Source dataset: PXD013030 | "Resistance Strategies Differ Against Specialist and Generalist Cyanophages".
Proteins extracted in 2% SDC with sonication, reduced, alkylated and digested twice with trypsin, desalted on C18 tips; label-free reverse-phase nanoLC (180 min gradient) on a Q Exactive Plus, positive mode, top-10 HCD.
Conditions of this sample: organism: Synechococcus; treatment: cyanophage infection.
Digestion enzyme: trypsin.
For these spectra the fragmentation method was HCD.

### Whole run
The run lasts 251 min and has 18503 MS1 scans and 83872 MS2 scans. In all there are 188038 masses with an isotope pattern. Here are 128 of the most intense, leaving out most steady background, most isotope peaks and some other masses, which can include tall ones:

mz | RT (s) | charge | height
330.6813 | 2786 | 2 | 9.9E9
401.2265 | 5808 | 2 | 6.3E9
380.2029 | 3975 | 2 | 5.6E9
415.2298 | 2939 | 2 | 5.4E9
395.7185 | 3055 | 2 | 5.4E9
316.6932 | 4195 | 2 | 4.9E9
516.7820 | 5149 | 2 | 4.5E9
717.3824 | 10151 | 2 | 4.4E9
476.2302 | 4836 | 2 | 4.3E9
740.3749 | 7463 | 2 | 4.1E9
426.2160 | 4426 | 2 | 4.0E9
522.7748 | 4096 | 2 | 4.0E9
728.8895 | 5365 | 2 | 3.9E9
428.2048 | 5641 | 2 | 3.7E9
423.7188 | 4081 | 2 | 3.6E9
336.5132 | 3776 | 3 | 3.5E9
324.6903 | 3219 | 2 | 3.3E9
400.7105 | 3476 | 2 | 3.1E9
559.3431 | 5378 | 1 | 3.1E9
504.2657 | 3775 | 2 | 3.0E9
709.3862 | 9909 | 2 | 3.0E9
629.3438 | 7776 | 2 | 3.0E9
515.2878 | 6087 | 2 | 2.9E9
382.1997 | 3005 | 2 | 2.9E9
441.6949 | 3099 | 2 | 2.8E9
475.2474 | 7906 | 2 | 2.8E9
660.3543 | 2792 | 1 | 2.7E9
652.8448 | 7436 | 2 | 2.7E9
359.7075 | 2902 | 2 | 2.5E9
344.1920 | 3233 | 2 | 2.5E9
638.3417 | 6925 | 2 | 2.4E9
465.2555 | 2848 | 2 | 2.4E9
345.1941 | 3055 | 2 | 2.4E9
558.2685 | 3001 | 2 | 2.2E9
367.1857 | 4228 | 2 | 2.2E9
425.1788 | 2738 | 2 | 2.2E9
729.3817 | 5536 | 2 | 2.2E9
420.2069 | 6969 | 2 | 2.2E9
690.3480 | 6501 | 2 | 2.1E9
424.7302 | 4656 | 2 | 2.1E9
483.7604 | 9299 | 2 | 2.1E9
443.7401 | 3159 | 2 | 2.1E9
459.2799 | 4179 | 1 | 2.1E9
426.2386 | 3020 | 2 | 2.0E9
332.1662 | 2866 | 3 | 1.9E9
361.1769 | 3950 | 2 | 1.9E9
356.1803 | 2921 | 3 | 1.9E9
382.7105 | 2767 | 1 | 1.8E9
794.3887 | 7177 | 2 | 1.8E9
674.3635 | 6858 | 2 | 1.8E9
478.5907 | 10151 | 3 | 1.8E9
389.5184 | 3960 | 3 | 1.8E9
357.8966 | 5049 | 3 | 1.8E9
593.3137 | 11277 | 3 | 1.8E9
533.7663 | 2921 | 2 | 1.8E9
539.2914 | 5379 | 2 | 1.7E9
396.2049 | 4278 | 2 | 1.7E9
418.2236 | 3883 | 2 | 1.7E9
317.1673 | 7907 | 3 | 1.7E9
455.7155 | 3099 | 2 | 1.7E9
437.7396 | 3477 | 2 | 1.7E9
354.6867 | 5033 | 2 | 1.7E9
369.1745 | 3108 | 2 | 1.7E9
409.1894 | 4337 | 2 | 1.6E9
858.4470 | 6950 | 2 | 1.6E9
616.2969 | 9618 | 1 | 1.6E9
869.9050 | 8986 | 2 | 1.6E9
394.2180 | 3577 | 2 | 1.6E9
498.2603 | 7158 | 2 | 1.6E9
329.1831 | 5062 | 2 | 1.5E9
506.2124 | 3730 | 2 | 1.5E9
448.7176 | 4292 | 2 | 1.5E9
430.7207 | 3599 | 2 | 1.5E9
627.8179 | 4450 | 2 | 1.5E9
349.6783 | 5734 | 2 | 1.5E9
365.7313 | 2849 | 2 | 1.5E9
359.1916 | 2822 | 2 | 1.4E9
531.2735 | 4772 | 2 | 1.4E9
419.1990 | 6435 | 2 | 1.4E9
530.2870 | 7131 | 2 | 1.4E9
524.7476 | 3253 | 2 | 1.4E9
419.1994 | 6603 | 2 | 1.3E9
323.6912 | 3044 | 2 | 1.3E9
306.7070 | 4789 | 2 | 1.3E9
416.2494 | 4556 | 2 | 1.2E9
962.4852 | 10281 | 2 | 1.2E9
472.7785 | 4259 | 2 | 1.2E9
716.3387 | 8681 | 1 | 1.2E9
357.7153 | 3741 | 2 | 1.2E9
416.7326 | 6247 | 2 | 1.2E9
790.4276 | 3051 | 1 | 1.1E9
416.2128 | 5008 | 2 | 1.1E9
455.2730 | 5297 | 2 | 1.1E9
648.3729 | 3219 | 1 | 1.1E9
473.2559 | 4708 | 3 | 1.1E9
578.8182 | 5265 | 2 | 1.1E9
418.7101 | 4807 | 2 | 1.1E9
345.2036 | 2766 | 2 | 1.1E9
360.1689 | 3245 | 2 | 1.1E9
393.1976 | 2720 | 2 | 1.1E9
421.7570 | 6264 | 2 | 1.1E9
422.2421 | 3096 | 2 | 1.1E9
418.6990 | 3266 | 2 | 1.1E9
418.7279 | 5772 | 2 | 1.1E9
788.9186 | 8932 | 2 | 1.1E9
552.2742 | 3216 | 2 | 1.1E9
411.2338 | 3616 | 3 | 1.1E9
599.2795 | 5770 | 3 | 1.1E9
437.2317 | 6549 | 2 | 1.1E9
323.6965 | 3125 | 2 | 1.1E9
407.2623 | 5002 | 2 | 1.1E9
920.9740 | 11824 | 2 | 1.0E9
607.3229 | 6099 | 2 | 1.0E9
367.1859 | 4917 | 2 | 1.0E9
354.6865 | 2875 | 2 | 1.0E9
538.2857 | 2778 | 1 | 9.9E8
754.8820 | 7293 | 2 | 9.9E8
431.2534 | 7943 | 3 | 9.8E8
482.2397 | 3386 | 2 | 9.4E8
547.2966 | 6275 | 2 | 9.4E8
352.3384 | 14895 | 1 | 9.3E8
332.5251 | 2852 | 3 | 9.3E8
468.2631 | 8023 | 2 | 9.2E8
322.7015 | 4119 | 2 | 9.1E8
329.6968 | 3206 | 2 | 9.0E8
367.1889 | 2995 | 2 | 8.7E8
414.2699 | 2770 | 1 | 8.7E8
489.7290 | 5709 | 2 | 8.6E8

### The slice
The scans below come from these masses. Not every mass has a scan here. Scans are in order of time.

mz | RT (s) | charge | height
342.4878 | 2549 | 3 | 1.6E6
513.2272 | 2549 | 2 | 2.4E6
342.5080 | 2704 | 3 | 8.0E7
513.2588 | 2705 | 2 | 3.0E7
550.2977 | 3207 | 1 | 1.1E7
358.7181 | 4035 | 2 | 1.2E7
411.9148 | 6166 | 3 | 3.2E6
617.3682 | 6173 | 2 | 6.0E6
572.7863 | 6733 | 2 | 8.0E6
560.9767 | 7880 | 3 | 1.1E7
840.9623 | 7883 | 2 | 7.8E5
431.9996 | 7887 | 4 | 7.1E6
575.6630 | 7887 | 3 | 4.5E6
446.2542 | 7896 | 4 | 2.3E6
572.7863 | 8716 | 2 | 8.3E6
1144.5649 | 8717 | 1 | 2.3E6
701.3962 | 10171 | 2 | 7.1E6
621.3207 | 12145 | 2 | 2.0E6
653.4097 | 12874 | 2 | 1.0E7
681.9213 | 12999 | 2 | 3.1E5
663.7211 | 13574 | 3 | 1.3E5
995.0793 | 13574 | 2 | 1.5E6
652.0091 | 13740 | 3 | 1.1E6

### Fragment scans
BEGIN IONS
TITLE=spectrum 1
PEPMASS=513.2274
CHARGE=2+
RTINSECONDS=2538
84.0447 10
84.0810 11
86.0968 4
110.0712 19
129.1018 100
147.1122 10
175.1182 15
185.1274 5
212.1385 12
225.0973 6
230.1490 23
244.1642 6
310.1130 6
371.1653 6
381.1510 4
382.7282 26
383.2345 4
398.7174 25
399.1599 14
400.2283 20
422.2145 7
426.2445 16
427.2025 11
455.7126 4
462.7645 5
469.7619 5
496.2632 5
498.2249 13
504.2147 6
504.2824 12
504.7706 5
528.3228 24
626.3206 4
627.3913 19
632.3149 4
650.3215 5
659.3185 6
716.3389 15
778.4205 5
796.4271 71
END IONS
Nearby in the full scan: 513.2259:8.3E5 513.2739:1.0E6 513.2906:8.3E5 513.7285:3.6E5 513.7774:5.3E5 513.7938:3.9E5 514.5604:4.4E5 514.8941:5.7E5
Assignment: N[Deamidated]GHGGAGGGQGR - probable
Peak labels:
175.1182: y1
659.3185: y8
716.3389: y9
427.2025: y10(2+)
455.7126: y11(2+)
310.1130: b3
84.0447: imm. Q-NH3
110.0712: imm. H

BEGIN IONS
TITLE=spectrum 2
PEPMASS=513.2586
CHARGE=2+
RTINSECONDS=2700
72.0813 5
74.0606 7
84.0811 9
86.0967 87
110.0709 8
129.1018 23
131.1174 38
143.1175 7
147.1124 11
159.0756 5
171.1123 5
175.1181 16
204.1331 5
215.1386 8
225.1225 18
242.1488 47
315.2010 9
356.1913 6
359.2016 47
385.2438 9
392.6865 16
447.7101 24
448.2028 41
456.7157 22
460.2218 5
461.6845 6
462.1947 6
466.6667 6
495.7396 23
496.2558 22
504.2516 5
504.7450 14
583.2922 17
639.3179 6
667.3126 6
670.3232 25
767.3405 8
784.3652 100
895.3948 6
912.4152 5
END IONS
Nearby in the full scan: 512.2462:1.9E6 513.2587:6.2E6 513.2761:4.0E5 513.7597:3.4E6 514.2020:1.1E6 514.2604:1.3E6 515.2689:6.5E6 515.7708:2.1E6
Assignment: LQNSSHPSR - confident
Peak labels:
175.1181: y1
359.2016: y3
496.2558: y4
583.2922: y5
670.3232: y6
784.3652: y7
392.6865: y7(2+)
912.4152: y8
456.7157: y8(2+)
242.1488: b2
356.1913: b3
667.3126: b6
767.3405: y7-NH3
895.3948: y8-NH3
447.7101: y8-H2O(2+)
448.2028: y8-NH3(2+)
225.1225: b2-NH3
639.3179: a6
504.2516: parent-H2O(2+)
504.7450: parent-NH3(2+)
86.0967: imm. L/I
110.0709: imm. H

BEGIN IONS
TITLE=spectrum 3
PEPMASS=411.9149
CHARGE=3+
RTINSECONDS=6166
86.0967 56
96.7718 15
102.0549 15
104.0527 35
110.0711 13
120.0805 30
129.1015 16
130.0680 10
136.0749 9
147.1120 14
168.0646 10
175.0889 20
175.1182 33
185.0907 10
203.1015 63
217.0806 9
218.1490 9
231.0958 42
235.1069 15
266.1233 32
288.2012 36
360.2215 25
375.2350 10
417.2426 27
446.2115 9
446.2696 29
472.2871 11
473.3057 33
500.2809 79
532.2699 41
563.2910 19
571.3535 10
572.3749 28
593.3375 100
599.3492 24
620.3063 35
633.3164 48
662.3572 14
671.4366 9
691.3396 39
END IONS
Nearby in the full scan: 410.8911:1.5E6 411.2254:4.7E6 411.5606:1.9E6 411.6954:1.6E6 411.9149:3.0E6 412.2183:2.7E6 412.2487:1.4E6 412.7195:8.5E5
Assignment: HQPTVVVLAAAK - confident
Peak labels:
147.1120: y1
218.1490: y2
360.2215: y4
473.3057: y5
572.3749: y6
671.4366: y7
266.1233: b2
563.2910: b5
662.3572: b6
129.1015: y1-H2O
446.2115: b4-H2O
500.2809: b10-NH3(2+)
86.0967: imm. L/I
110.0711: imm. H

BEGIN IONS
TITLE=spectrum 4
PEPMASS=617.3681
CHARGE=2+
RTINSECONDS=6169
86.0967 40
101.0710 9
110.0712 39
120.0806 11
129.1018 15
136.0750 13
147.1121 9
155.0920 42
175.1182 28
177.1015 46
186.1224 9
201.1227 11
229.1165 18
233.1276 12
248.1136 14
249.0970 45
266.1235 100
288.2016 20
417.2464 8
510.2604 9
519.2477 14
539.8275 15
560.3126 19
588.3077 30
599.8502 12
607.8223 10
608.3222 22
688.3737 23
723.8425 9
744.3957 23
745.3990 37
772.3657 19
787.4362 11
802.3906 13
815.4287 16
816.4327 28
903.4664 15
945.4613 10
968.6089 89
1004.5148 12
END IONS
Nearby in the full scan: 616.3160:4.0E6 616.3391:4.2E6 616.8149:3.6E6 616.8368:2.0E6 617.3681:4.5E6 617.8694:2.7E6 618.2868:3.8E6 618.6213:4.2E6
Assignment: HQPTVVVLAAAK - possible
Peak labels:
147.1121: y1
968.6089: y10
266.1235: b2
129.1018: y1-H2O
201.1227: y2-NH3
539.8275: y11-H2O(2+)
248.1136: b2-H2O
249.0970: b2-NH3
744.3957: b7-NH3
86.0967: imm. L/I
101.0710: imm. Q
110.0712: imm. H

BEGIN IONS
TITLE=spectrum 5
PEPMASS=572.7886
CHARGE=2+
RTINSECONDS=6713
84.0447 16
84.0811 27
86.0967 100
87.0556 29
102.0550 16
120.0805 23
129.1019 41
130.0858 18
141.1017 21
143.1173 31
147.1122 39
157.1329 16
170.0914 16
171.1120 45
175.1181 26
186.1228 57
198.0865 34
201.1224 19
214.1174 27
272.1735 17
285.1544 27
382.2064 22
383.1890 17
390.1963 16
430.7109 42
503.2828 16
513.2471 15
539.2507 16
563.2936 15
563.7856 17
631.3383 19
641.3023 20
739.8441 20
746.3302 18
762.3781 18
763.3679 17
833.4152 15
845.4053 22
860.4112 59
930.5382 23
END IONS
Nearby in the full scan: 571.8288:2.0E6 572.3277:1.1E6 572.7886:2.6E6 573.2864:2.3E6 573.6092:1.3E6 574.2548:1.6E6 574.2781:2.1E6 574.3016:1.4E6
Assignment: [Gln->pyro-Glu]-QSLAMQLNEK - confident
Peak labels:
147.1122: y1
390.1963: y3
503.2828: y4
631.3383: y5
762.3781: y6
833.4152: y7
383.1890: b4
129.1019: y1-H2O
130.0858: y1-NH3
84.0447: a1
84.0811: imm. K-NH3
86.0967: imm. L/I
87.0556: imm. N
102.0550: imm. E

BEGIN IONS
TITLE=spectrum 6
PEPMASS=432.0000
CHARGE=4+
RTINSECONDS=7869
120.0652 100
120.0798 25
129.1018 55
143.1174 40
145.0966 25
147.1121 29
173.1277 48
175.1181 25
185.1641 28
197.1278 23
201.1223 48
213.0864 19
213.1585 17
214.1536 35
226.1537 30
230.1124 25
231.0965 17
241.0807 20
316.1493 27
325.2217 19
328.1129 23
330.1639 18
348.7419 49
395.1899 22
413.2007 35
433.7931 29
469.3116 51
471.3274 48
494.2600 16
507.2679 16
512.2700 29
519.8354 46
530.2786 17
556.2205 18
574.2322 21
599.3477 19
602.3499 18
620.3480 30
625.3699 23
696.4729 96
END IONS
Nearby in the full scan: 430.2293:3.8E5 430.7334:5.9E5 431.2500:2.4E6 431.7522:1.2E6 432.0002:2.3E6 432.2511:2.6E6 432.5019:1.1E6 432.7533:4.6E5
Assignment: EESIDLTAGIPKPVKK - probable
Peak labels:
147.1121: y1
471.3274: y4
696.4729: y6
348.7419: y6(2+)
433.7931: y8(2+)
469.3116: y9(2+)
519.8354: y10(2+)
574.2322: b5
129.1018: y1-H2O
241.0807: b2-H2O
328.1129: b3-H2O
556.2205: b5-H2O
231.0965: a2
230.1124: internal-TAG
316.1493: internal-SID
325.2217: internal-KPV
330.1639: internal-ESI

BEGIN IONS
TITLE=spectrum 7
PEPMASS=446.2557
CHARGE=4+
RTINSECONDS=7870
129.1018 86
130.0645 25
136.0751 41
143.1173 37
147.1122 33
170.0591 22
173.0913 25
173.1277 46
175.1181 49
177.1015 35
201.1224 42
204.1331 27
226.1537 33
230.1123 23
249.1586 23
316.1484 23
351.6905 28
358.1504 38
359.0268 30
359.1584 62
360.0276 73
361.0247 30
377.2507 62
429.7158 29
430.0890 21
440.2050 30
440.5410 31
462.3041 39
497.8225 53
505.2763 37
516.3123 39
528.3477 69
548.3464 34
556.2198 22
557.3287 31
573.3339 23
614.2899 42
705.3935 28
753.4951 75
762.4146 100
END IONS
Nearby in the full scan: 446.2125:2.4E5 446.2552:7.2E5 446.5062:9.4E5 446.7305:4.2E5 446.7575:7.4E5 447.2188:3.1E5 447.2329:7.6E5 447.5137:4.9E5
Assignment: EESIDLTAGIPKPVK[Carbamidomethyl]K - unlikely
Peak labels:
147.1122: y1
528.3477: y4
753.4951: y6
377.2507: y6(2+)
462.3041: y8(2+)
497.8225: y9(2+)
548.3464: y10(2+)
129.1018: y1-H2O
556.2198: b5-H2O
230.1123: internal-TAG
316.1484: internal-SID

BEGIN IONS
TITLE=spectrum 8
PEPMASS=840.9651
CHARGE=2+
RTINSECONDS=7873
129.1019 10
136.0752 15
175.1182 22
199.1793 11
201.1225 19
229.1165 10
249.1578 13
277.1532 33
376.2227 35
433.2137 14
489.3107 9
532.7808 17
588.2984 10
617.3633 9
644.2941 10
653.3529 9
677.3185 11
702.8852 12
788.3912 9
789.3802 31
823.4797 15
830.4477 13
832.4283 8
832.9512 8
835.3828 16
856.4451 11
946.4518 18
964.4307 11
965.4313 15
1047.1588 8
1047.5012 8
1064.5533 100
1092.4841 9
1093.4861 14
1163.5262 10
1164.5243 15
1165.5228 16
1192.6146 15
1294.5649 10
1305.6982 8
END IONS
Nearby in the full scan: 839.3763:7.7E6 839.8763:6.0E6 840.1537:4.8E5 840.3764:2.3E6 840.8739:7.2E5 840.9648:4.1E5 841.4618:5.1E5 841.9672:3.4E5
Assignment: YLVLQPHGQGVNISR - probable
Peak labels:
175.1182: y1
830.4477: y8
1064.5533: y10
532.7808: y10(2+)
1192.6146: y11
1305.6982: y12
653.3529: y12(2+)
702.8852: y13(2+)
277.1532: b2
376.2227: b3
489.3107: b4
617.3633: b5
588.2984: y11-NH3(2+)
249.1578: a2
201.1225: internal-IS
136.0752: imm. Y

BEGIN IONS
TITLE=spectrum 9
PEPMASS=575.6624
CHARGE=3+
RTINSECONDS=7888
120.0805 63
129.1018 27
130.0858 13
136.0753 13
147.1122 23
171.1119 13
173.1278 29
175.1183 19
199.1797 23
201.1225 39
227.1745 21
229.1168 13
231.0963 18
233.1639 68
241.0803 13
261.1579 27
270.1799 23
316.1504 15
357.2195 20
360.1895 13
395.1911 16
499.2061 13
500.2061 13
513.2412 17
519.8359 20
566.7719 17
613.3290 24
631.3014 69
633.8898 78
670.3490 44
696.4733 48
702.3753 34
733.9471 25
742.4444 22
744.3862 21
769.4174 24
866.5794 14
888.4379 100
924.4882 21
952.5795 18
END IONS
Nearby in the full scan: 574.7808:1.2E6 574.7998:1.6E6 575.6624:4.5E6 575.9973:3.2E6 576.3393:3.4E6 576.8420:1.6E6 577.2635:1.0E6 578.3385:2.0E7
Same neutral mass as scan 6, in a different charge state and at about the same time. The peaks in common include that scan's y1, y6 and y10(2+).
Assignment: EESIDLTAGIPKPVKK - probable
Peak labels:
147.1122: y1
696.4733: y6
866.5794: y8
519.8359: y10(2+)
633.8898: y12(2+)
733.9471: y14(2+)
129.1018: y1-H2O
130.0858: y1-NH3
241.0803: b2-H2O
231.0963: a2
316.1504: internal-SID

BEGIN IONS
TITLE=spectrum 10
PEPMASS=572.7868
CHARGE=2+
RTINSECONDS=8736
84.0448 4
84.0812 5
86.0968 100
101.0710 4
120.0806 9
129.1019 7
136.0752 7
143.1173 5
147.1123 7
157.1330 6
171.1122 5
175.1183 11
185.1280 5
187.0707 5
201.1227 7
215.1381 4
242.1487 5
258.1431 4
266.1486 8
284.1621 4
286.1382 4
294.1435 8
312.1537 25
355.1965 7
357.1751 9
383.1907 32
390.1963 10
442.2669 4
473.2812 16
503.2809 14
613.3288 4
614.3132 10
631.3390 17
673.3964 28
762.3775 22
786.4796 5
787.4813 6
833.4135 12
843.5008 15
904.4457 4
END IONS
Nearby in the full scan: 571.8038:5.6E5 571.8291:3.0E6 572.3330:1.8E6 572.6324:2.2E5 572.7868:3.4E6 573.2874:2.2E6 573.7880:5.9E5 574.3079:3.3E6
Same precursor as scan 5, but 34 min later. Shared peaks include that scan's b4, y1, y3, y4, y5, y6 and y7.
Assignment: [Gln->pyro-Glu]-QSLAMQLNEK - confident
Peak labels:
147.1123: y1
390.1963: y3
503.2809: y4
631.3390: y5
762.3775: y6
833.4135: y7
312.1537: b3
383.1907: b4
129.1019: y1-H2O
258.1431: y2-H2O
613.3288: y5-H2O
614.3132: y5-NH3
294.1435: b3-H2O
84.0448: a1
284.1621: a3
355.1965: a4
157.1330: internal-LA-CO
185.1280: internal-LA
201.1227: internal-SL
242.1487: internal-QL
84.0812: imm. K-NH3
86.0968: imm. L/I
101.0710: imm. Q
Likely co-fragmented peptide: ADLGLTVGQIR, charge 2, m/z 571.83; its peaks: y1 175.1183, b2 187.0707, b4 357.1751, y4 473.2812, y6 673.3964, y7 786.4796, y8 843.5008

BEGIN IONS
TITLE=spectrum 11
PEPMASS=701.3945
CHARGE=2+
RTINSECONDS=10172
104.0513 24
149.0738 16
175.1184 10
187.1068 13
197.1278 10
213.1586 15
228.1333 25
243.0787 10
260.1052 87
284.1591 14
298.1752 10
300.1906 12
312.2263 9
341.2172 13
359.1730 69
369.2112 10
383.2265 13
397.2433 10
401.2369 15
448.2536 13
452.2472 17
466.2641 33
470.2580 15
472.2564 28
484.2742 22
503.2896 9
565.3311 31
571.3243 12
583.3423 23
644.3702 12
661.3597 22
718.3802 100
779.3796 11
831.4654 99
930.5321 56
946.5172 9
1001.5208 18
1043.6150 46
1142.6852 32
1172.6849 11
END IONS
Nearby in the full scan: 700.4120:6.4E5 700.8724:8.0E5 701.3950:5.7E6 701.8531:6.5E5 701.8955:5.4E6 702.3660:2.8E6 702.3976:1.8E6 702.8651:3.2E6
Assignment: MQVLVLGGTGTLGR - confident
Peak labels:
175.1184: y1
503.2896: y5
661.3597: y7
718.3802: y8
831.4654: y9
930.5321: y10
1043.6150: y11
1142.6852: y12
260.1052: b2
359.1730: b3
472.2564: b4
571.3243: b5
243.0787: b2-NH3
213.1586: internal-VL
228.1333: internal-QV
312.2263: internal-VLV
341.2172: internal-QVL
104.0513: imm. M

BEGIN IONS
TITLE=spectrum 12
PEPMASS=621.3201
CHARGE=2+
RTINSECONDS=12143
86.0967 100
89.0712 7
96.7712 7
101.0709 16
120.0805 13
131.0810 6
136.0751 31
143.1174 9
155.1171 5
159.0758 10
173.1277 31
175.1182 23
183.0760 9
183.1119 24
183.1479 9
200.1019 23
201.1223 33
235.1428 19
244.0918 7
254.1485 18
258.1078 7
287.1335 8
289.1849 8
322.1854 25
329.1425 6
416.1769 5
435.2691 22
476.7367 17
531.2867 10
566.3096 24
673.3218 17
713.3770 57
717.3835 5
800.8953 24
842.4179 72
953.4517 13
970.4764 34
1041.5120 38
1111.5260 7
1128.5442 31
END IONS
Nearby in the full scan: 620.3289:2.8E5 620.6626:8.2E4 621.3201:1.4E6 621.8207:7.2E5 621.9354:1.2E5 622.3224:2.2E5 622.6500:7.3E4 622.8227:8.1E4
Assignment: LSAQEFMIFR - confident
Peak labels:
175.1182: y1
322.1854: y2
435.2691: y3
566.3096: y4
713.3770: y5
842.4179: y6
970.4764: y7
1041.5120: y8
1128.5442: y9
201.1223: b2
953.4517: y7-NH3
476.7367: y7-H2O(2+)
1111.5260: y9-NH3
183.1119: b2-H2O
254.1485: b3-H2O
173.1277: a2
131.0810: internal-SA-CO
159.0758: internal-SA
200.1019: internal-AQ
258.1078: internal-QE
287.1335: internal-SAQ
329.1425: internal-AQE
416.1769: internal-SAQE
86.0967: imm. L/I
101.0709: imm. Q
120.0805: imm. F

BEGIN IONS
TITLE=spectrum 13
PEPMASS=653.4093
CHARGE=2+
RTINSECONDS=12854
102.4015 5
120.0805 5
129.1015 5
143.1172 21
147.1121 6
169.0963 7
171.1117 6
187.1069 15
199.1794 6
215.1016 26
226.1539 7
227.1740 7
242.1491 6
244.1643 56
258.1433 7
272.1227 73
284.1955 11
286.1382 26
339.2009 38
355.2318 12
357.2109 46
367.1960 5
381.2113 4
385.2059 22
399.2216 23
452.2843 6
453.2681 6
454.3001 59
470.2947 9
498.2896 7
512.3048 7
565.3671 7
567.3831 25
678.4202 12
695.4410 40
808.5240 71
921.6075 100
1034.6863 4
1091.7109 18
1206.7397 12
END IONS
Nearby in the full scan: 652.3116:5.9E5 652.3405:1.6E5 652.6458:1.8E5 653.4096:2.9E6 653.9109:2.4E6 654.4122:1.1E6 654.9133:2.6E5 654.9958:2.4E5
Assignment: VDGILLQLPLPK - confident
Peak labels:
147.1121: y1
244.1643: y2
454.3001: y4
567.3831: y5
695.4410: y6
808.5240: y7
921.6075: y8
1034.6863: y9
1091.7109: y10
1206.7397: y11
215.1016: b2
272.1227: b3
385.2059: b4
498.2896: b5
129.1015: y1-H2O
226.1539: y2-H2O
678.4202: y6-NH3
367.1960: b4-H2O
187.1069: a2
357.2109: a4
470.2947: a5
143.1172: internal-GI-CO
171.1117: internal-GI
199.1794: internal-IL-CO
227.1740: internal-IL
242.1491: internal-LQ
284.1955: internal-GIL
286.1382: internal-DGI
339.2009: internal-QLP
355.2318: internal-LLQ
399.2216: internal-DGIL
452.2843: internal-LQLP

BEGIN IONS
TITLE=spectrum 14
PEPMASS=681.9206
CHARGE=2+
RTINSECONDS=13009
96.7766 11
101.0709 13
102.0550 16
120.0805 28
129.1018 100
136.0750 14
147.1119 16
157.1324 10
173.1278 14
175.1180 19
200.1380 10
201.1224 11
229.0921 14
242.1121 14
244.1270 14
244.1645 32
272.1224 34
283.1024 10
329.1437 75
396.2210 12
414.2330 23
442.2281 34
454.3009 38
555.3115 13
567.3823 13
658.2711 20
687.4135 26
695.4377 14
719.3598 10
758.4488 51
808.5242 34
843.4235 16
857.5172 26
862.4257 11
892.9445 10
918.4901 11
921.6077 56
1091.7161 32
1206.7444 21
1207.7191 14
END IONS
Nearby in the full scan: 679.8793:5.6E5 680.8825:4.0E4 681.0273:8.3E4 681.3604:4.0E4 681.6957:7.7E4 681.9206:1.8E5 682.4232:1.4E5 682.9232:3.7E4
Compared with scan 13, this peptide measures about 57.02 Da heavier. Shared peaks include scan 13's y2, y4, y5, y6, y7, y8, y10 and y11. Moved by the same mass: scan 13's b2 to 272.1224, b3 to 329.1437, b4 to 442.2281, b5 to 555.3115.
Assignment: [Carbamidomethyl]-VDGILLQLPLPK - probable
Peak labels:
147.1119: y1
244.1645: y2
454.3009: y4
567.3823: y5
695.4377: y6
808.5242: y7
921.6077: y8
1091.7161: y10
1206.7444: y11
272.1224: b2
329.1437: b3
442.2281: b4
555.3115: b5
129.1018: a1
244.1270: a2
414.2330: a4
101.0709: imm. Q

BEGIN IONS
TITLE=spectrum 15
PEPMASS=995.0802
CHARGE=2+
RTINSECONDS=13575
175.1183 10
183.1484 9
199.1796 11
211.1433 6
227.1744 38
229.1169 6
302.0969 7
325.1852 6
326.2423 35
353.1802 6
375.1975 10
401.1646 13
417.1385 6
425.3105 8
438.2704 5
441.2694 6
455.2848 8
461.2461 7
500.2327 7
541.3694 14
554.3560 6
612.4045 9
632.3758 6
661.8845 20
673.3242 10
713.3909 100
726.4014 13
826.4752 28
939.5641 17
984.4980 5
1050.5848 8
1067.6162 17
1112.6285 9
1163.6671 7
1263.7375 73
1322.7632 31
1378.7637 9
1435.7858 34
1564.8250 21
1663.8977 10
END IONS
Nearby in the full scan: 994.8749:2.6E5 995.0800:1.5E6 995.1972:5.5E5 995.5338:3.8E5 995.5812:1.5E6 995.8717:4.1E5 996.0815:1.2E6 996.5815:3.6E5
Assignment: LLVVEGDPVQLLPQLAER - probable
Peak labels:
175.1183: y1
375.1975: y3
713.3909: y6
826.4752: y7
939.5641: y8
1067.6162: y9
1263.7375: y11
632.3758: y11(2+)
1378.7637: y12
1435.7858: y13
1564.8250: y14
1663.8977: y15
227.1744: b2
326.2423: b3
425.3105: b4
554.3560: b5
726.4014: b7
1050.5848: b10
1163.6671: b11
199.1796: a2
183.1484: internal-LP-CO
211.1433: internal-LP
229.1169: internal-VE
302.0969: internal-EGD
325.1852: internal-PVQ
401.1646: internal-VEGD
438.2704: internal-PVQL
441.2694: internal-LVVE
Likely co-fragmented peptide: EQLASLGGEVVGEDYLPLGNTEVAPIIAK, charge 3, m/z 994.86; its peaks: y5 541.3694, y6 612.4045, b10 984.4980, y11 1112.6285, y13 1322.7632

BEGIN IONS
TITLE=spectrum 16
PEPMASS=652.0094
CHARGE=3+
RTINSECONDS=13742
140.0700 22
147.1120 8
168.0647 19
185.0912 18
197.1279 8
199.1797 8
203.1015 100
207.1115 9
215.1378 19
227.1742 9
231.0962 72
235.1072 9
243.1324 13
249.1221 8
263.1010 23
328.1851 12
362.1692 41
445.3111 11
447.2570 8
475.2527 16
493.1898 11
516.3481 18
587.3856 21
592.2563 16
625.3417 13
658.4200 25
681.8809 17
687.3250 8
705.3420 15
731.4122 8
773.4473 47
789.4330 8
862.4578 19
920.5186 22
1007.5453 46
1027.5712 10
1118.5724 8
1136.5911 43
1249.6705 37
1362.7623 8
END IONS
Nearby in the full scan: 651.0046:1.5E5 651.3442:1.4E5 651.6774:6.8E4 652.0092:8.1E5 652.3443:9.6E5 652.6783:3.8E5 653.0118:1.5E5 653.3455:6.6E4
Assignment: TEFDVILESFDAAAK[Carbamidomethyl]IK - likely
Peak labels:
147.1120: y1
445.3111: y3
516.3481: y4
587.3856: y5
658.4200: y6
773.4473: y7
920.5186: y8
1007.5453: y9
1136.5911: y10
1249.6705: y11
625.3417: y11(2+)
1362.7623: y12
681.8809: y12(2+)
731.4122: y13(2+)
862.4578: y15(2+)
231.0962: b2
493.1898: b4
592.2563: b5
705.3420: b6
1118.5724: y10-H2O
687.3250: b6-H2O
203.1015: a2
199.1797: internal-IL-CO
207.1115: internal-SF-CO
215.1378: internal-LE-CO
227.1742: internal-IL
235.1072: internal-SF
243.1324: internal-LE
263.1010: internal-FD
328.1851: internal-DVI
362.1692: internal-FDV
475.2527: internal-FDVI

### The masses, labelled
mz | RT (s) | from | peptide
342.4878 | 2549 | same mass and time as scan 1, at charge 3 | N[Deamidated]GHGGAGGGQGR
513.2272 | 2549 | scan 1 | N[Deamidated]GHGGAGGGQGR
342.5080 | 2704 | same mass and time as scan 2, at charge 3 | LQNSSHPSR
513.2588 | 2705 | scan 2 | LQNSSHPSR
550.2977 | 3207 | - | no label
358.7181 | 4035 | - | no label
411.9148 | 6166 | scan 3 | HQPTVVVLAAAK
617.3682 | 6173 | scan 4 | HQPTVVVLAAAK (uncertain)
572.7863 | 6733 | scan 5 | [Gln->pyro-Glu]-QSLAMQLNEK
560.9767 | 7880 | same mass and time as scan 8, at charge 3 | YLVLQPHGQGVNISR
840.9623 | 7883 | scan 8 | YLVLQPHGQGVNISR
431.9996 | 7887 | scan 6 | EESIDLTAGIPKPVKK
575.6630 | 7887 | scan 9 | EESIDLTAGIPKPVKK
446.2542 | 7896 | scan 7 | EESIDLTAGIPKPVK[Carbamidomethyl]K (only a guess)
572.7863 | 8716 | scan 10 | [Gln->pyro-Glu]-QSLAMQLNEK
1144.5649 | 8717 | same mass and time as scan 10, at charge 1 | [Gln->pyro-Glu]-QSLAMQLNEK
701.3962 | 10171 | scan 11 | MQVLVLGGTGTLGR
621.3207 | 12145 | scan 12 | LSAQEFMIFR
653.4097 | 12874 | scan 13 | VDGILLQLPLPK
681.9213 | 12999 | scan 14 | [Carbamidomethyl]-VDGILLQLPLPK
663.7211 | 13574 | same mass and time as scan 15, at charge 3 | LLVVEGDPVQLLPQLAER
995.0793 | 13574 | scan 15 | LLVVEGDPVQLLPQLAER
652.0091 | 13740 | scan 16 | TEFDVILESFDAAAK[Carbamidomethyl]IK (uncertain)